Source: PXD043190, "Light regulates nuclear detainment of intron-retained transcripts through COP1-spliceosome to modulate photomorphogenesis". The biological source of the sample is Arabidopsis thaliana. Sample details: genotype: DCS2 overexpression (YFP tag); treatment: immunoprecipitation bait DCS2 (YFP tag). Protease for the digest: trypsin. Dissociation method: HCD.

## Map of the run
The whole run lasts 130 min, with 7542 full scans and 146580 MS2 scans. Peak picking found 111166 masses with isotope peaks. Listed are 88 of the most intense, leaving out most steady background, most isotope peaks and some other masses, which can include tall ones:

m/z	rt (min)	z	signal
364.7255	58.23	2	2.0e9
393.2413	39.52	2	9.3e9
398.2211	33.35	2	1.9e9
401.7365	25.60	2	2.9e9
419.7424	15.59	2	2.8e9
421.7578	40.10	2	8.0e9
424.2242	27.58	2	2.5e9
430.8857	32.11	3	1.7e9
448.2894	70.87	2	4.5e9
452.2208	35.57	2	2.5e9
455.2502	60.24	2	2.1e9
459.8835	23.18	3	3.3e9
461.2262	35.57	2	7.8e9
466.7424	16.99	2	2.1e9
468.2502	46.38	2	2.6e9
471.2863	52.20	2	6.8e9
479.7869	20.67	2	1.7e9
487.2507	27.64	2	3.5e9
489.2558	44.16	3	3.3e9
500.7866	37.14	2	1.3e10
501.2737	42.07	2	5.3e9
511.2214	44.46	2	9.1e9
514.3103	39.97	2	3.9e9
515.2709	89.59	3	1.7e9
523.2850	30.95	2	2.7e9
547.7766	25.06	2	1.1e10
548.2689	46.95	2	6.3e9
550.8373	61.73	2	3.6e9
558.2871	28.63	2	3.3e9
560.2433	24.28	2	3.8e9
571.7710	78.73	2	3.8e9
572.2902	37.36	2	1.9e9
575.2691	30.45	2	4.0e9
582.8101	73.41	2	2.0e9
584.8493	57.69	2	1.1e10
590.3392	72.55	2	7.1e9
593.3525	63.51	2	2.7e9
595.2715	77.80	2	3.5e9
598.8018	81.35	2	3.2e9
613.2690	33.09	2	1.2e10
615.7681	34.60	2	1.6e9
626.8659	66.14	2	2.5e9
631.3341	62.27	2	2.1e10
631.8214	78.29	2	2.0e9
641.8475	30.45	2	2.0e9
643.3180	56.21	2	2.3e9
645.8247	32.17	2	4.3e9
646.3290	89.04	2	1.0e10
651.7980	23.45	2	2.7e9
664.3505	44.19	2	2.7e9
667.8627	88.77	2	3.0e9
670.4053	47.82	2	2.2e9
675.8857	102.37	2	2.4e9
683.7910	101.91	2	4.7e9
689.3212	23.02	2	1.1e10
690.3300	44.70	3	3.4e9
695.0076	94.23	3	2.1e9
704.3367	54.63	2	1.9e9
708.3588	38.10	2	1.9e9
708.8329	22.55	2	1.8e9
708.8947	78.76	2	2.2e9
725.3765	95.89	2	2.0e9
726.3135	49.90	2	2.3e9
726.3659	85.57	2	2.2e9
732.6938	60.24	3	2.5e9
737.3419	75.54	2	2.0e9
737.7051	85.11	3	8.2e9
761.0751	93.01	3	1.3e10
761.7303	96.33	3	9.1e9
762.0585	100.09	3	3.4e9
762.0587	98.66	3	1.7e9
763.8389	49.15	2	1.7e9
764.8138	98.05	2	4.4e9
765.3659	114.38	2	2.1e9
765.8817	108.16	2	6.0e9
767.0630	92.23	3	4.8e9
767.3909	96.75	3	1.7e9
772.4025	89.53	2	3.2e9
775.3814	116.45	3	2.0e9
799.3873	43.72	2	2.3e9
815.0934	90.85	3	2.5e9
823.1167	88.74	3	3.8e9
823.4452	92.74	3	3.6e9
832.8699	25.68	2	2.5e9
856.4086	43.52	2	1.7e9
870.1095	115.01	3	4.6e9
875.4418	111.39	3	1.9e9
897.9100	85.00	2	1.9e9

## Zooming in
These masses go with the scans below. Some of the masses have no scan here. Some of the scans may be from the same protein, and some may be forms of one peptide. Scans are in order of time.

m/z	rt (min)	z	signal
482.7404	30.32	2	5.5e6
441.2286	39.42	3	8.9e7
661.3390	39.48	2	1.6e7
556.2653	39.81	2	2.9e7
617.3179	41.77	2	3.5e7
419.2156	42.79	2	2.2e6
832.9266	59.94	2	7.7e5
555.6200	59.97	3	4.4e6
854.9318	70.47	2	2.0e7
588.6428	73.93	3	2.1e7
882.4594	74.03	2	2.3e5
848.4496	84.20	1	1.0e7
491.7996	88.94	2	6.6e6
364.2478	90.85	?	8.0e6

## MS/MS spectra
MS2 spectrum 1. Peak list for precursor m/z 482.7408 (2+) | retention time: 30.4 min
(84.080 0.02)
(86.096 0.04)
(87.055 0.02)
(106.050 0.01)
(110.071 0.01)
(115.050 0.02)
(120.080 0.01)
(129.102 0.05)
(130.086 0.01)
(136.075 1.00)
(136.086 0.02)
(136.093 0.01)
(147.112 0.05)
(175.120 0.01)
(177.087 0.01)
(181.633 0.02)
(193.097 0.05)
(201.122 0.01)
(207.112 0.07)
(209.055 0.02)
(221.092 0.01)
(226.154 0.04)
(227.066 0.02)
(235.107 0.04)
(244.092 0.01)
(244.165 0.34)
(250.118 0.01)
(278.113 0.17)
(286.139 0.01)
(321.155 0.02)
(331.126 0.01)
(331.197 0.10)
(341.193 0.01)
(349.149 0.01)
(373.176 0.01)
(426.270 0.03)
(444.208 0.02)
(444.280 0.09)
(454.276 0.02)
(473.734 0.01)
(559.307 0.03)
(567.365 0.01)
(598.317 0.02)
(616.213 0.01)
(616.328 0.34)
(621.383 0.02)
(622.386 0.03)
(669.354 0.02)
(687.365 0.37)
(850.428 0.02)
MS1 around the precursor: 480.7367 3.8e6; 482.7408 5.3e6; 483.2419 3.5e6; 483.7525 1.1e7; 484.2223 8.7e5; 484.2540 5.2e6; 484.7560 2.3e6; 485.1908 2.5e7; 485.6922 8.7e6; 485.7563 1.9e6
Sequence: GGYAGDLSPK, probability 99%
Source protein: hypothetical protein (AT9943_LOCUS14067, A0A7G2ESL0)
Peak assignments:
84.080: imm K-NH3
86.096: imm L/I
87.055: a2
115.050: b2
129.102: y1-H2O
130.086: y1-NH3
136.075: imm Y
147.112: y1
193.097: internal-GY-CO
201.122: internal-LS
207.112: internal-YA-CO
221.092: internal-GY
226.154: y2-H2O
235.107: internal-YA
244.092: internal-AGD
244.165: y2
250.118: a3
278.113: b3
286.139: internal-GDL
321.155: a4
331.197: y3
349.149: b4
426.270: y4-H2O
444.280: y4
473.734: parent-H2O²⁺
559.307: y5
598.317: y6-H2O
616.328: y6
669.354: y7-H2O
687.365: y7
850.428: y8

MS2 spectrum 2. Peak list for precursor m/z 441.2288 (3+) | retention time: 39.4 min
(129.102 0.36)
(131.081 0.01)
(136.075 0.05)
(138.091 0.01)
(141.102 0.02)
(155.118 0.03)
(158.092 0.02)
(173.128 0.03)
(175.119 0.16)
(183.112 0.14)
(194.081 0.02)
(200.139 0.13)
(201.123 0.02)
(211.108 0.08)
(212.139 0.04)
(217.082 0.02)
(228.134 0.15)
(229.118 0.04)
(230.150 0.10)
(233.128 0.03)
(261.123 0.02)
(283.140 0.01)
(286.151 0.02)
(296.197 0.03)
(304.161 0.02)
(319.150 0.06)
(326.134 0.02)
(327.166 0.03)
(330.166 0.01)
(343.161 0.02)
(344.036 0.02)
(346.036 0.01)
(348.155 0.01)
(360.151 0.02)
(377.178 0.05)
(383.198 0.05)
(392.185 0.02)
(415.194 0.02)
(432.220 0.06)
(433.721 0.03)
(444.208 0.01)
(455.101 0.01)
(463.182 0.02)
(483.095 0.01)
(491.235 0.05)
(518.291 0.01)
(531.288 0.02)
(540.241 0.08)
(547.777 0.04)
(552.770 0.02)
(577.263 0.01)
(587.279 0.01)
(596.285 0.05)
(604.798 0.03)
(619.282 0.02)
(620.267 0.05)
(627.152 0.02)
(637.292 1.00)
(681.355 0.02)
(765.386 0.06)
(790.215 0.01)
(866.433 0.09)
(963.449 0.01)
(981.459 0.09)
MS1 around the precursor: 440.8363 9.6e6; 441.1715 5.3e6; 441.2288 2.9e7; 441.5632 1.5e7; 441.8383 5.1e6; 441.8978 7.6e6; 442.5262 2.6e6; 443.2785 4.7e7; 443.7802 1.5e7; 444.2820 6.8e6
Sequence: LNLDTKPYSDR, probability 99%
Source protein: Glutamine synthetase, chloroplastic/mitochondrial (GLN2, Q43127)
Peak assignments:
136.075: imm Y
158.092: y1-NH3
175.119: y1
200.139: a2
201.123: internal-LD-CO
211.108: b2-NH3
212.139: internal-TK-H2O
217.082: internal-DT
228.134: b2
229.118: internal-LD
230.150: internal-TK
233.128: internal-PY-CO
261.123: internal-PY
319.150: y5²⁺
330.166: internal-LDT
343.161: internal-NLD
348.155: internal-PYS
360.151: y3-NH3
377.178: y3
383.198: y6²⁺
433.721: y7²⁺
444.208: internal-NLDT
463.182: internal-PYSD
491.235: y8²⁺
540.241: y4
547.777: y9²⁺
596.285: y10-NH3²⁺
604.798: y10²⁺
619.282: y5-H2O
620.267: y5-NH3
637.292: y5
765.386: y6
866.433: y7
963.449: y8-H2O
981.459: y8

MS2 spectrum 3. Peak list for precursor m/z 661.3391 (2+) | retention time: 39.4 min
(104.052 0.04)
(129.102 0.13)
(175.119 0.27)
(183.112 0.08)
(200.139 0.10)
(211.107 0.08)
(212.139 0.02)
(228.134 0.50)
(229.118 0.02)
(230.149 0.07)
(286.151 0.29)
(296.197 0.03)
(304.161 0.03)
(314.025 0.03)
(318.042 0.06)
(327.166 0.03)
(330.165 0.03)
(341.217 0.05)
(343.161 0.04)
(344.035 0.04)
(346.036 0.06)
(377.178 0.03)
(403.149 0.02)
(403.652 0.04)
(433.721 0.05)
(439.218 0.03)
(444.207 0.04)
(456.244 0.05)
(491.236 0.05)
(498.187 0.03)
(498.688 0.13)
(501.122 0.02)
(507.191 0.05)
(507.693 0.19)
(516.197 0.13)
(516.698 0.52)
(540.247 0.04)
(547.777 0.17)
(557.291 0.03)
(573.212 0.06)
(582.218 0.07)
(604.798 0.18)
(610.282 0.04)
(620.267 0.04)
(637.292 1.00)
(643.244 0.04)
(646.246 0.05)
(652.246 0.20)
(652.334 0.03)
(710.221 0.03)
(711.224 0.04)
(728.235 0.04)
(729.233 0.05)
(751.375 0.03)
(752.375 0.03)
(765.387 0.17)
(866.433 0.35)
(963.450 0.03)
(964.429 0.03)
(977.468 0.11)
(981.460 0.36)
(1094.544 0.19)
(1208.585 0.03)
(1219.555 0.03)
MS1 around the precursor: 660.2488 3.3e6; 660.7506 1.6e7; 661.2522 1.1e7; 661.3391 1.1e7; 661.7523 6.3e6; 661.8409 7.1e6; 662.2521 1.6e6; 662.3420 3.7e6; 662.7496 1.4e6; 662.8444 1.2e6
Same neutral mass as scan 2, in a different charge state and at about the same time. The peaks in common include scan 2's y5, y6, y7, y7²⁺, y8, y8²⁺, y9²⁺ and y10²⁺.
Sequence: LNLDTKPYSDR, probability 99%
Source protein: Glutamine synthetase, chloroplastic/mitochondrial (GLN2, Q43127)
Peak assignments:
175.119: y1
200.139: a2
211.107: b2-NH3
212.139: internal-TK-H2O
228.134: b2
229.118: internal-LD
230.149: internal-TK
330.165: internal-LDT
341.217: b3
343.161: internal-NLD
377.178: y3
433.721: y7²⁺
439.218: b4-NH3
444.207: internal-NLDT
456.244: b4
491.236: y8²⁺
547.777: y9²⁺
557.291: b5
604.798: y10²⁺
620.267: y5-NH3
637.292: y5
652.334: parent-H2O²⁺
765.387: y6
866.433: y7
963.450: y8-H2O
964.429: y8-NH3
981.460: y8
1094.544: y9
1208.585: y10

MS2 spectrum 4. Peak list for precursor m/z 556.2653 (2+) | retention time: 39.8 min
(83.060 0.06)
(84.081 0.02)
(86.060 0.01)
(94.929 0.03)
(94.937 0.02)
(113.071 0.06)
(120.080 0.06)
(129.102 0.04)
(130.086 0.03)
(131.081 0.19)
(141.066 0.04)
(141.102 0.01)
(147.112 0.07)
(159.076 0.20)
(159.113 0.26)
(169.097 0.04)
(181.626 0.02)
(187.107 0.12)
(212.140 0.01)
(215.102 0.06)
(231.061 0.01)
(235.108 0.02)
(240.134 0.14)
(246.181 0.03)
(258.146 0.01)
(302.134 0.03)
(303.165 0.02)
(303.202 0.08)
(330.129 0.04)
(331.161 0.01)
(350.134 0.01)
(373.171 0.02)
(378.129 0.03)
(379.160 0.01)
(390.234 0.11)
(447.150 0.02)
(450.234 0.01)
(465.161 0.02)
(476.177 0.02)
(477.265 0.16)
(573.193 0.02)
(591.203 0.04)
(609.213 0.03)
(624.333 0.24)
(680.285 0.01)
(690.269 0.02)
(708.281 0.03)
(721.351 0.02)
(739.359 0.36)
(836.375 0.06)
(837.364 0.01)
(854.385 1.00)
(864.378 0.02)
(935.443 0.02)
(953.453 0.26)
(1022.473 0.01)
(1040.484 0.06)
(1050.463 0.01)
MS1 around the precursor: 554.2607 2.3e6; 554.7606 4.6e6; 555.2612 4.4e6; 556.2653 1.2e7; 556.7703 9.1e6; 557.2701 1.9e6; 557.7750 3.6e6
Sequence: ASVDDFSSGVK, probability 99%
Source protein: hypothetical protein (AT9943_LOCUS14067, A0A7G2ESL0)
Peak assignments:
84.081: imm K-NH3
120.080: imm F
129.102: y1-H2O
130.086: y1-NH3
131.081: a2
141.066: b2-H2O
147.112: y1
159.076: b2
159.113: internal-SV-CO
169.097: internal-SV-H2O
187.107: internal-SV
215.102: internal-VD
231.061: internal-DD
235.108: internal-FS
240.134: b3-H2O
246.181: y2
258.146: b3
302.134: internal-SVD
303.202: y3
330.129: internal-VDD
331.161: internal-SSGV
350.134: internal-DFS
373.171: b4
378.129: internal-DDF
379.160: internal-FSSG
390.234: y4
465.161: internal-DDFS
477.265: y5
624.333: y6
721.351: y7-H2O
739.359: y7
836.375: y8-H2O
837.364: y8-NH3
854.385: y8
935.443: y9-H2O
953.453: y9
1022.473: y10-H2O
1040.484: y10

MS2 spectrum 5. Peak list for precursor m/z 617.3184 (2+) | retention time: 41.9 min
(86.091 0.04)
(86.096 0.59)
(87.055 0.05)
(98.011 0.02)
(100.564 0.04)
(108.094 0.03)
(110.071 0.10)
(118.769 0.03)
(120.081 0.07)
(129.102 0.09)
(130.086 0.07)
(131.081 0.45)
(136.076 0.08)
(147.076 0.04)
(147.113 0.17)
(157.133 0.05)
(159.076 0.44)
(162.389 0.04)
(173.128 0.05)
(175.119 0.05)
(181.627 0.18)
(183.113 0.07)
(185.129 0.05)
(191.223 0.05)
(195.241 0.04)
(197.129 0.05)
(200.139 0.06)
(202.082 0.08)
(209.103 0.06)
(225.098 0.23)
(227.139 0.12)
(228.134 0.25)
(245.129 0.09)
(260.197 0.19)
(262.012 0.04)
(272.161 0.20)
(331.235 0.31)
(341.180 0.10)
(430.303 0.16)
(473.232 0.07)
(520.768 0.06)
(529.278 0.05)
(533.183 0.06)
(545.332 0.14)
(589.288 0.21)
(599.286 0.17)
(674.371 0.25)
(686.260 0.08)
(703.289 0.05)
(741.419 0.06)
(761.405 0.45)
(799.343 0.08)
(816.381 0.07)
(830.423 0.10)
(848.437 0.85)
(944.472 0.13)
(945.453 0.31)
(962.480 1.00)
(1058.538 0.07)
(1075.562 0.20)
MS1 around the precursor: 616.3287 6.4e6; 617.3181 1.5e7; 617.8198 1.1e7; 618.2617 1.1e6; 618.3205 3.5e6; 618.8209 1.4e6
Sequence: SALNSSEDVALK, probability 99%
Source protein: hypothetical protein (AT9943_LOCUS14067, A0A7G2ESL0)
Peak assignments:
86.096: imm L/I
87.055: imm N
129.102: y1-H2O
130.086: y1-NH3
131.081: a2
147.113: y1
157.133: internal-AL-CO
159.076: b2
185.129: internal-AL
200.139: internal-LN-CO
202.082: internal-NS
228.134: internal-LN
260.197: y2
272.161: b3
331.235: y3
430.303: y4
473.232: b5
529.278: y10-H2O²⁺
545.332: y5
674.371: y6
761.405: y7
830.423: y8-H2O
848.437: y8
944.472: y9-H2O
945.453: y9-NH3
962.480: y9
1058.538: y10-NH3
1075.562: y10

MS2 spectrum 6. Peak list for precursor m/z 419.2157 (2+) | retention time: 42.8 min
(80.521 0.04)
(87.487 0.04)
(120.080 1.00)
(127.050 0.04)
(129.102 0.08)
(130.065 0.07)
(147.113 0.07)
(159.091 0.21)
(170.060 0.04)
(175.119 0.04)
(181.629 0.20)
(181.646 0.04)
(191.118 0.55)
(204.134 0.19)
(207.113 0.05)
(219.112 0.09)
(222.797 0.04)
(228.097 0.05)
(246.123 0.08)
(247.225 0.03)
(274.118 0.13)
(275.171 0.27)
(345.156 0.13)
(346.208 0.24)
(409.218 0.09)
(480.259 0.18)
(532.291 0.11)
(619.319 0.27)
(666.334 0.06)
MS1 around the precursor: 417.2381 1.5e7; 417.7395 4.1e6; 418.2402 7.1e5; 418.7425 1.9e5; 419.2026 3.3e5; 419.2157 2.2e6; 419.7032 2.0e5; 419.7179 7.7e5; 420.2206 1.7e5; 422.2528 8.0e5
Sequence: AFSWAAGK, probability 99%
Source protein: hypothetical protein (AT9943_LOCUS14067, A0A7G2ESL0)
Peak assignments:
120.080: imm F
129.102: y1-H2O
147.113: y1
159.091: imm W
191.118: a2
204.134: y2
219.112: b2
246.123: internal-SW-CO
274.118: internal-SW
275.171: y3
345.156: internal-SWA
346.208: y4
532.291: y5
619.319: y6

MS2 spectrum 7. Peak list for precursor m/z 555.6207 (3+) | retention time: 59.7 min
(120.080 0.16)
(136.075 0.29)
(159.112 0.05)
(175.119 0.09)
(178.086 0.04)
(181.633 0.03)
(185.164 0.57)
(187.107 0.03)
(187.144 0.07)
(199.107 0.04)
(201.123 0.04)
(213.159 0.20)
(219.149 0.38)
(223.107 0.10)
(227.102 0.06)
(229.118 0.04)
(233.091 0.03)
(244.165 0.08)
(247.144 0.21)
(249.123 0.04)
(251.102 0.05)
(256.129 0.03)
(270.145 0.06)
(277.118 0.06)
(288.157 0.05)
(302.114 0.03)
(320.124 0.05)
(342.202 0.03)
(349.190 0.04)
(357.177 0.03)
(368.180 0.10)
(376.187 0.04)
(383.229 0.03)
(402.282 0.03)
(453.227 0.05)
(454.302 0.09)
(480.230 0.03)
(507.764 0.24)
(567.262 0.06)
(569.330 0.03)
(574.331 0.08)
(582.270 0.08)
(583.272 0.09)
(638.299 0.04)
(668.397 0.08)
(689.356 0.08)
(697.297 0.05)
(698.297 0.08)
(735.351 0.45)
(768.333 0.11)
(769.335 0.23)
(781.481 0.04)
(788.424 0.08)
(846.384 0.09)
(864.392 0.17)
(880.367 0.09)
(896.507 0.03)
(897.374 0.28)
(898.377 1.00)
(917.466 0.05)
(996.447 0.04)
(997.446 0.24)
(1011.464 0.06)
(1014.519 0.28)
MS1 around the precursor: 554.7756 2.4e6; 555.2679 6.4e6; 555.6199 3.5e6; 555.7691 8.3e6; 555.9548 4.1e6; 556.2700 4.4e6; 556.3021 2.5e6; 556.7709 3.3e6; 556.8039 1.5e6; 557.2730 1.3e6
Sequence: YSSVTLPEVDGDVKR, probability 99%
Source protein: hypothetical protein (AT9943_LOCUS14067, A0A7G2ESL0)
Peak assignments:
136.075: imm Y
175.119: y1
223.107: a2
233.091: b2-H2O
251.102: b2
320.124: b3-H2O
402.282: y3
507.764: y9²⁺
574.331: y5
689.356: y6
788.424: y7
917.466: y8
1014.519: y9
Probably co-isolated: IVEADEFMR [z=2] - b2 213.159, b3 342.202, y3 453.227, y4 582.270, y5 697.297, y6 768.333, y7 897.374, y8 996.447

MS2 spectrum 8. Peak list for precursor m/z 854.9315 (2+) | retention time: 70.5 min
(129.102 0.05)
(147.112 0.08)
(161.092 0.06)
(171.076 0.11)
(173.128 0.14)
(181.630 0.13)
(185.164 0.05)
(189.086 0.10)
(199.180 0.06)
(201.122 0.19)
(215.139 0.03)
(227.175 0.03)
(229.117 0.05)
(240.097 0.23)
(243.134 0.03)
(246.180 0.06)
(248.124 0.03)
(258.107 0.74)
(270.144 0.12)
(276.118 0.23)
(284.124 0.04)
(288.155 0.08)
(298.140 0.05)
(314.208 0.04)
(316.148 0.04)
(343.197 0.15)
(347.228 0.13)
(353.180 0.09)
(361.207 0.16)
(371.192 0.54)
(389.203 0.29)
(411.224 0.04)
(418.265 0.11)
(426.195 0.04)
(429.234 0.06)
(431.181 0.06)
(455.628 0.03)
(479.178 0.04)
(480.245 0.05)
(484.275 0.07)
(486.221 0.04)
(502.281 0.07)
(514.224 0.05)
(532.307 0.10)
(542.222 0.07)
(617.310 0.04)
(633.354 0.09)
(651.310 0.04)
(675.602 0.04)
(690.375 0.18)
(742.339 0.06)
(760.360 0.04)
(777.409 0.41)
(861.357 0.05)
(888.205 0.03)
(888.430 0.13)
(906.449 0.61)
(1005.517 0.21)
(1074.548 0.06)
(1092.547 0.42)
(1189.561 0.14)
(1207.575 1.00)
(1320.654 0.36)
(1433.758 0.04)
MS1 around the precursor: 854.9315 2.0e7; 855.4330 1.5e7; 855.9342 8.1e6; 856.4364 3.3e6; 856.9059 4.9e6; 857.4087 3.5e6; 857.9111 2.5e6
Sequence: TSSLIDSVESGTNATVK, probability 99%
Source protein: hypothetical protein (AT9943_LOCUS14067, A0A7G2ESL0)
Peak assignments:
129.102: y1-H2O
147.112: y1
161.092: a2
171.076: b2-H2O
173.128: internal-SL-CO
189.086: b2
199.180: internal-LI-CO
201.122: internal-SL
227.175: internal-LI
229.117: internal-ID
246.180: y2
248.124: a3
258.107: b3-H2O
270.144: internal-SSL-H2O
276.118: b3
288.155: internal-SSL
298.140: internal-IDS-H2O
314.208: internal-SLI
316.148: internal-IDS
347.228: y3
361.207: a4
371.192: b4-H2O
389.203: b4
418.265: y4
429.234: internal-SLID
484.275: b5-H2O
502.281: b5
532.307: y5
617.310: b6
633.354: y6
690.375: y7
777.409: y8
888.430: y9-H2O
906.449: y9
1005.517: y10
1074.548: y11-H2O
1092.547: y11
1189.561: y12-H2O
1207.575: y12
1320.654: y13

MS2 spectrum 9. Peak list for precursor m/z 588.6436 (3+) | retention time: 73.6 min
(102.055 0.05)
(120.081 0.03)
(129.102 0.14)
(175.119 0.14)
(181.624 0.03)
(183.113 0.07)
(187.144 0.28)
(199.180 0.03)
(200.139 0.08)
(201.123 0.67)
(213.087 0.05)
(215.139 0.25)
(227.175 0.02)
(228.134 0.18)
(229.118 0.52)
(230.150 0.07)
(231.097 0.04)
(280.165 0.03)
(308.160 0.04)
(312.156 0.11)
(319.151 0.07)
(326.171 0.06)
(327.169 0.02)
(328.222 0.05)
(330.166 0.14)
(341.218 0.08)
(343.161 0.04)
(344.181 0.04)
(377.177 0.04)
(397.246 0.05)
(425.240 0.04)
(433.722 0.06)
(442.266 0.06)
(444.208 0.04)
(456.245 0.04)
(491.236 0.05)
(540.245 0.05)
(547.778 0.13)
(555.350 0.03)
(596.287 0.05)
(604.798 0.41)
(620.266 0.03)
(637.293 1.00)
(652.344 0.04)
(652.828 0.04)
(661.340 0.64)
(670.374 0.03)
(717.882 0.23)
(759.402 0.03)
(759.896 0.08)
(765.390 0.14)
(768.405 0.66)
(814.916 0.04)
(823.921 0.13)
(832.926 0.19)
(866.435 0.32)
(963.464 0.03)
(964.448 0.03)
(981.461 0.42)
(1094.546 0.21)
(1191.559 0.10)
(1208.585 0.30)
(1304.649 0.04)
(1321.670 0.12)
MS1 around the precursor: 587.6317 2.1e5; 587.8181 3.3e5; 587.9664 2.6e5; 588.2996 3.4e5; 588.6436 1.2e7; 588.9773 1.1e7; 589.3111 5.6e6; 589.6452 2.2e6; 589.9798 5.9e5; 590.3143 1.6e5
Relative to scan 2, this peptide measures about 442.24 Da heavier. Recurring here: scan 2's y5²⁺, y6, y7, y7²⁺, y8, y8²⁺, y9²⁺ and y10²⁺. Moved by the same mass: that scan's b2 to 670.374 (b6 here).
Sequence: VETLLNLDTKPYSDR, probability 99%
Source protein: Glutamine synthetase, chloroplastic/mitochondrial (GLN2, Q43127)
Peak assignments:
102.055: imm E
175.119: y1
187.144: internal-TL-CO
199.180: internal-LL-CO
200.139: internal-LN-CO
201.123: a2
213.087: internal-ET-H2O
215.139: internal-TL
227.175: internal-LL
228.134: internal-LN
229.118: b2
230.150: internal-TK
231.097: internal-ET
312.156: b3-H2O
319.151: y5²⁺
326.171: internal-ETL-H2O
328.222: internal-TLL
330.166: b3
341.218: internal-LLN
343.161: internal-NLD
344.181: internal-ETL
377.177: y3
425.240: b4-H2O
433.722: y7²⁺
442.266: internal-TLLN
444.208: internal-NLDT
456.245: internal-LNLD
491.236: y8²⁺
540.245: y4
547.778: y9²⁺
596.287: y10-NH3²⁺
604.798: y10²⁺
620.266: y5-NH3
637.293: y5
652.828: y11-NH3²⁺
661.340: y11²⁺
670.374: b6
717.882: y12²⁺
759.402: y13-H2O²⁺
759.896: y13-NH3²⁺
765.390: y6
768.405: y13²⁺
823.921: y14-H2O²⁺
832.926: y14²⁺
866.435: y7
981.461: y8
1094.546: y9
1191.559: y10-NH3
1208.585: y10
1304.649: y11-NH3
1321.670: y11

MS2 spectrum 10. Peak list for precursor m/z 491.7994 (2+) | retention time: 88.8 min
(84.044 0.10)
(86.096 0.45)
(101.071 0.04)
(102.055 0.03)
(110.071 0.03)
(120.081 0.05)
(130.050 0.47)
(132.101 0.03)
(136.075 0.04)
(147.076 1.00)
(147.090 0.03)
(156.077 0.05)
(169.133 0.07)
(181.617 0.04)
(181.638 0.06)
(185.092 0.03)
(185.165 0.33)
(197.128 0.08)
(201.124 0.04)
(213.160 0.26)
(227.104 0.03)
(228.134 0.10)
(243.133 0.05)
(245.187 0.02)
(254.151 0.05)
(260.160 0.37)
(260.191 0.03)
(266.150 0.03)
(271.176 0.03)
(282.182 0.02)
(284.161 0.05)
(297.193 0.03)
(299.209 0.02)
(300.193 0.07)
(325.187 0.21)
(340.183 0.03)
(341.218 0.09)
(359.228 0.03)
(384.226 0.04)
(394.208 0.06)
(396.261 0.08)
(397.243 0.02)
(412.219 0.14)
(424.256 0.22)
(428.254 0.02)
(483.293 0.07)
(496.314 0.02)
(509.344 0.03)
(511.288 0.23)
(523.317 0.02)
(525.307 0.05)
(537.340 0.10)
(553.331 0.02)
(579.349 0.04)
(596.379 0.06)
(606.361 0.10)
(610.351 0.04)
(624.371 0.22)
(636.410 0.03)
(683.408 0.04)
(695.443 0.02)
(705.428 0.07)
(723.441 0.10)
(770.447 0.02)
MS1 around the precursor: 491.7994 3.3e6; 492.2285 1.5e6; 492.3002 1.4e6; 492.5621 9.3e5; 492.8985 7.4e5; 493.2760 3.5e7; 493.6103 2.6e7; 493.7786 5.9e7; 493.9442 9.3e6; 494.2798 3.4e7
Sequence: VLSPVGAVLQ, probability 99%
Source protein: hypothetical protein (AT9943_LOCUS14067, A0A7G2ESL0)
Peak assignments:
84.044: imm Q-NH3
86.096: imm L/I
101.071: imm Q
130.050: y1-NH3
147.076: y1
169.133: internal-PV-CO
185.092: internal-SP
185.165: a2
197.128: internal-PV
201.124: internal-LS
213.160: b2
228.134: internal-VGA
243.133: y2-NH3
254.151: internal-PVG
260.160: y2
266.150: internal-SPV-H2O
282.182: b3-H2O
284.161: internal-SPV
300.193: b3
325.187: internal-PVGA
341.218: y3-H2O
359.228: y3
397.243: b4
424.256: internal-PVGAV
496.314: b5
537.340: internal-PVGAVL
553.331: b6
596.379: a7
606.361: b7-H2O
624.371: b7
683.408: y7
695.443: a8
705.428: b8-H2O
723.441: b8
770.447: y8

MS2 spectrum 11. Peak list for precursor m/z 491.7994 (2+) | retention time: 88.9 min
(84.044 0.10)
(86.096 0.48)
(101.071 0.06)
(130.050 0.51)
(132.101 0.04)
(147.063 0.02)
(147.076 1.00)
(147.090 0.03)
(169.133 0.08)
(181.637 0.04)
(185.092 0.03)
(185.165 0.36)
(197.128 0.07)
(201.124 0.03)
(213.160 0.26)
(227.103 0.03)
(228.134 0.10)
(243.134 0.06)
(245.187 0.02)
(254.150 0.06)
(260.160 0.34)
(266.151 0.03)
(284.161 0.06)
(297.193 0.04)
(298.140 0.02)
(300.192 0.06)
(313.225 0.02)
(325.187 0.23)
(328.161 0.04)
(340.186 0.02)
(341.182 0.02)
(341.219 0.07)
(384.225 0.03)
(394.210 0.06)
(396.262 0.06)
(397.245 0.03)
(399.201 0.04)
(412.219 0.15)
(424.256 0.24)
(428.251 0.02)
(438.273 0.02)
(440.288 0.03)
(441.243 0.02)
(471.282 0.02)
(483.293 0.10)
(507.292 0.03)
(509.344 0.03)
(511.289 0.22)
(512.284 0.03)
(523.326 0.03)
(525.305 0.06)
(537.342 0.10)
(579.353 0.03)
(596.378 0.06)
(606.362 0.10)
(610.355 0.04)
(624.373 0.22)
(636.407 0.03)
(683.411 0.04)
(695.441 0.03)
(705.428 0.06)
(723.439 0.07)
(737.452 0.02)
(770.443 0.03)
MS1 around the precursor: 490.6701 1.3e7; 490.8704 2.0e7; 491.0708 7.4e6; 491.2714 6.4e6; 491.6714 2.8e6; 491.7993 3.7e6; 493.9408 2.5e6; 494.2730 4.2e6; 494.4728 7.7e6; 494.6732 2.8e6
Same precursor as scan 10 and at about the same time. Shared peaks include that scan's b3, b4, b7, b8, y1, y2, y7 and y8.
Sequence: VLSPVGAVLQ, probability 99%
Source protein: hypothetical protein (AT9943_LOCUS14067, A0A7G2ESL0)
Peak assignments:
84.044: imm Q-NH3
86.096: imm L/I
101.071: imm Q
130.050: y1-NH3
147.076: y1
169.133: internal-PV-CO
185.092: internal-SP
185.165: a2
197.128: internal-PV
201.124: internal-LS
213.160: b2
228.134: internal-VGA
243.134: y2-NH3
254.150: internal-PVG
260.160: y2
266.151: internal-SPV-H2O
284.161: internal-SPV
300.192: b3
325.187: internal-PVGA
341.182: internal-SPVG
341.219: y3-H2O
397.245: b4
424.256: internal-PVGAV
537.342: internal-PVGAVL
596.378: a7
606.362: b7-H2O
624.373: b7
683.411: y7
695.441: a8
705.428: b8-H2O
723.439: b8
770.443: y8

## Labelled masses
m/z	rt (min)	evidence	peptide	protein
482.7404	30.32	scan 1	GGYAGDLSPK	hypothetical protein (A0A7G2ESL0)
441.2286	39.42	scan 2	LNLDTKPYSDR	GLN2
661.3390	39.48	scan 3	LNLDTKPYSDR	GLN2
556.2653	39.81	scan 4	ASVDDFSSGVK	hypothetical protein (A0A7G2ESL0)
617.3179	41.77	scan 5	SALNSSEDVALK	hypothetical protein (A0A7G2ESL0)
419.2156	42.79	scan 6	AFSWAAGK	hypothetical protein (A0A7G2ESL0)
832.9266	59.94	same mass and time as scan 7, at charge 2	YSSVTLPEVDGDVKR	hypothetical protein (A0A7G2ESL0)
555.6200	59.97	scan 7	YSSVTLPEVDGDVKR	hypothetical protein (A0A7G2ESL0)
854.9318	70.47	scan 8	TSSLIDSVESGTNATVK	hypothetical protein (A0A7G2ESL0)
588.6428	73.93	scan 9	VETLLNLDTKPYSDR	GLN2
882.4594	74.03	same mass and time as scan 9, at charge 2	VETLLNLDTKPYSDR	GLN2
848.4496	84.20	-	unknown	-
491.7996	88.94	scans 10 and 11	VLSPVGAVLQ	hypothetical protein (A0A7G2ESL0)
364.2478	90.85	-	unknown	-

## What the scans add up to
- Scans 1, 4, 5, 6, 7, 8, 10 and 11: 7 peptides of hypothetical protein (AT9943_LOCUS14067, A0A7G2ESL0). These scans cover residues 117-133, 169-179, 294-315, 359-368, 407-421 and 585-592 of its 717 residues.
- Scans 2, 3 and 9: 2 peptides of Glutamine synthetase, chloroplastic/mitochondrial (GLN2, Q43127). These scans cover residues 62-76 of its 430 residues.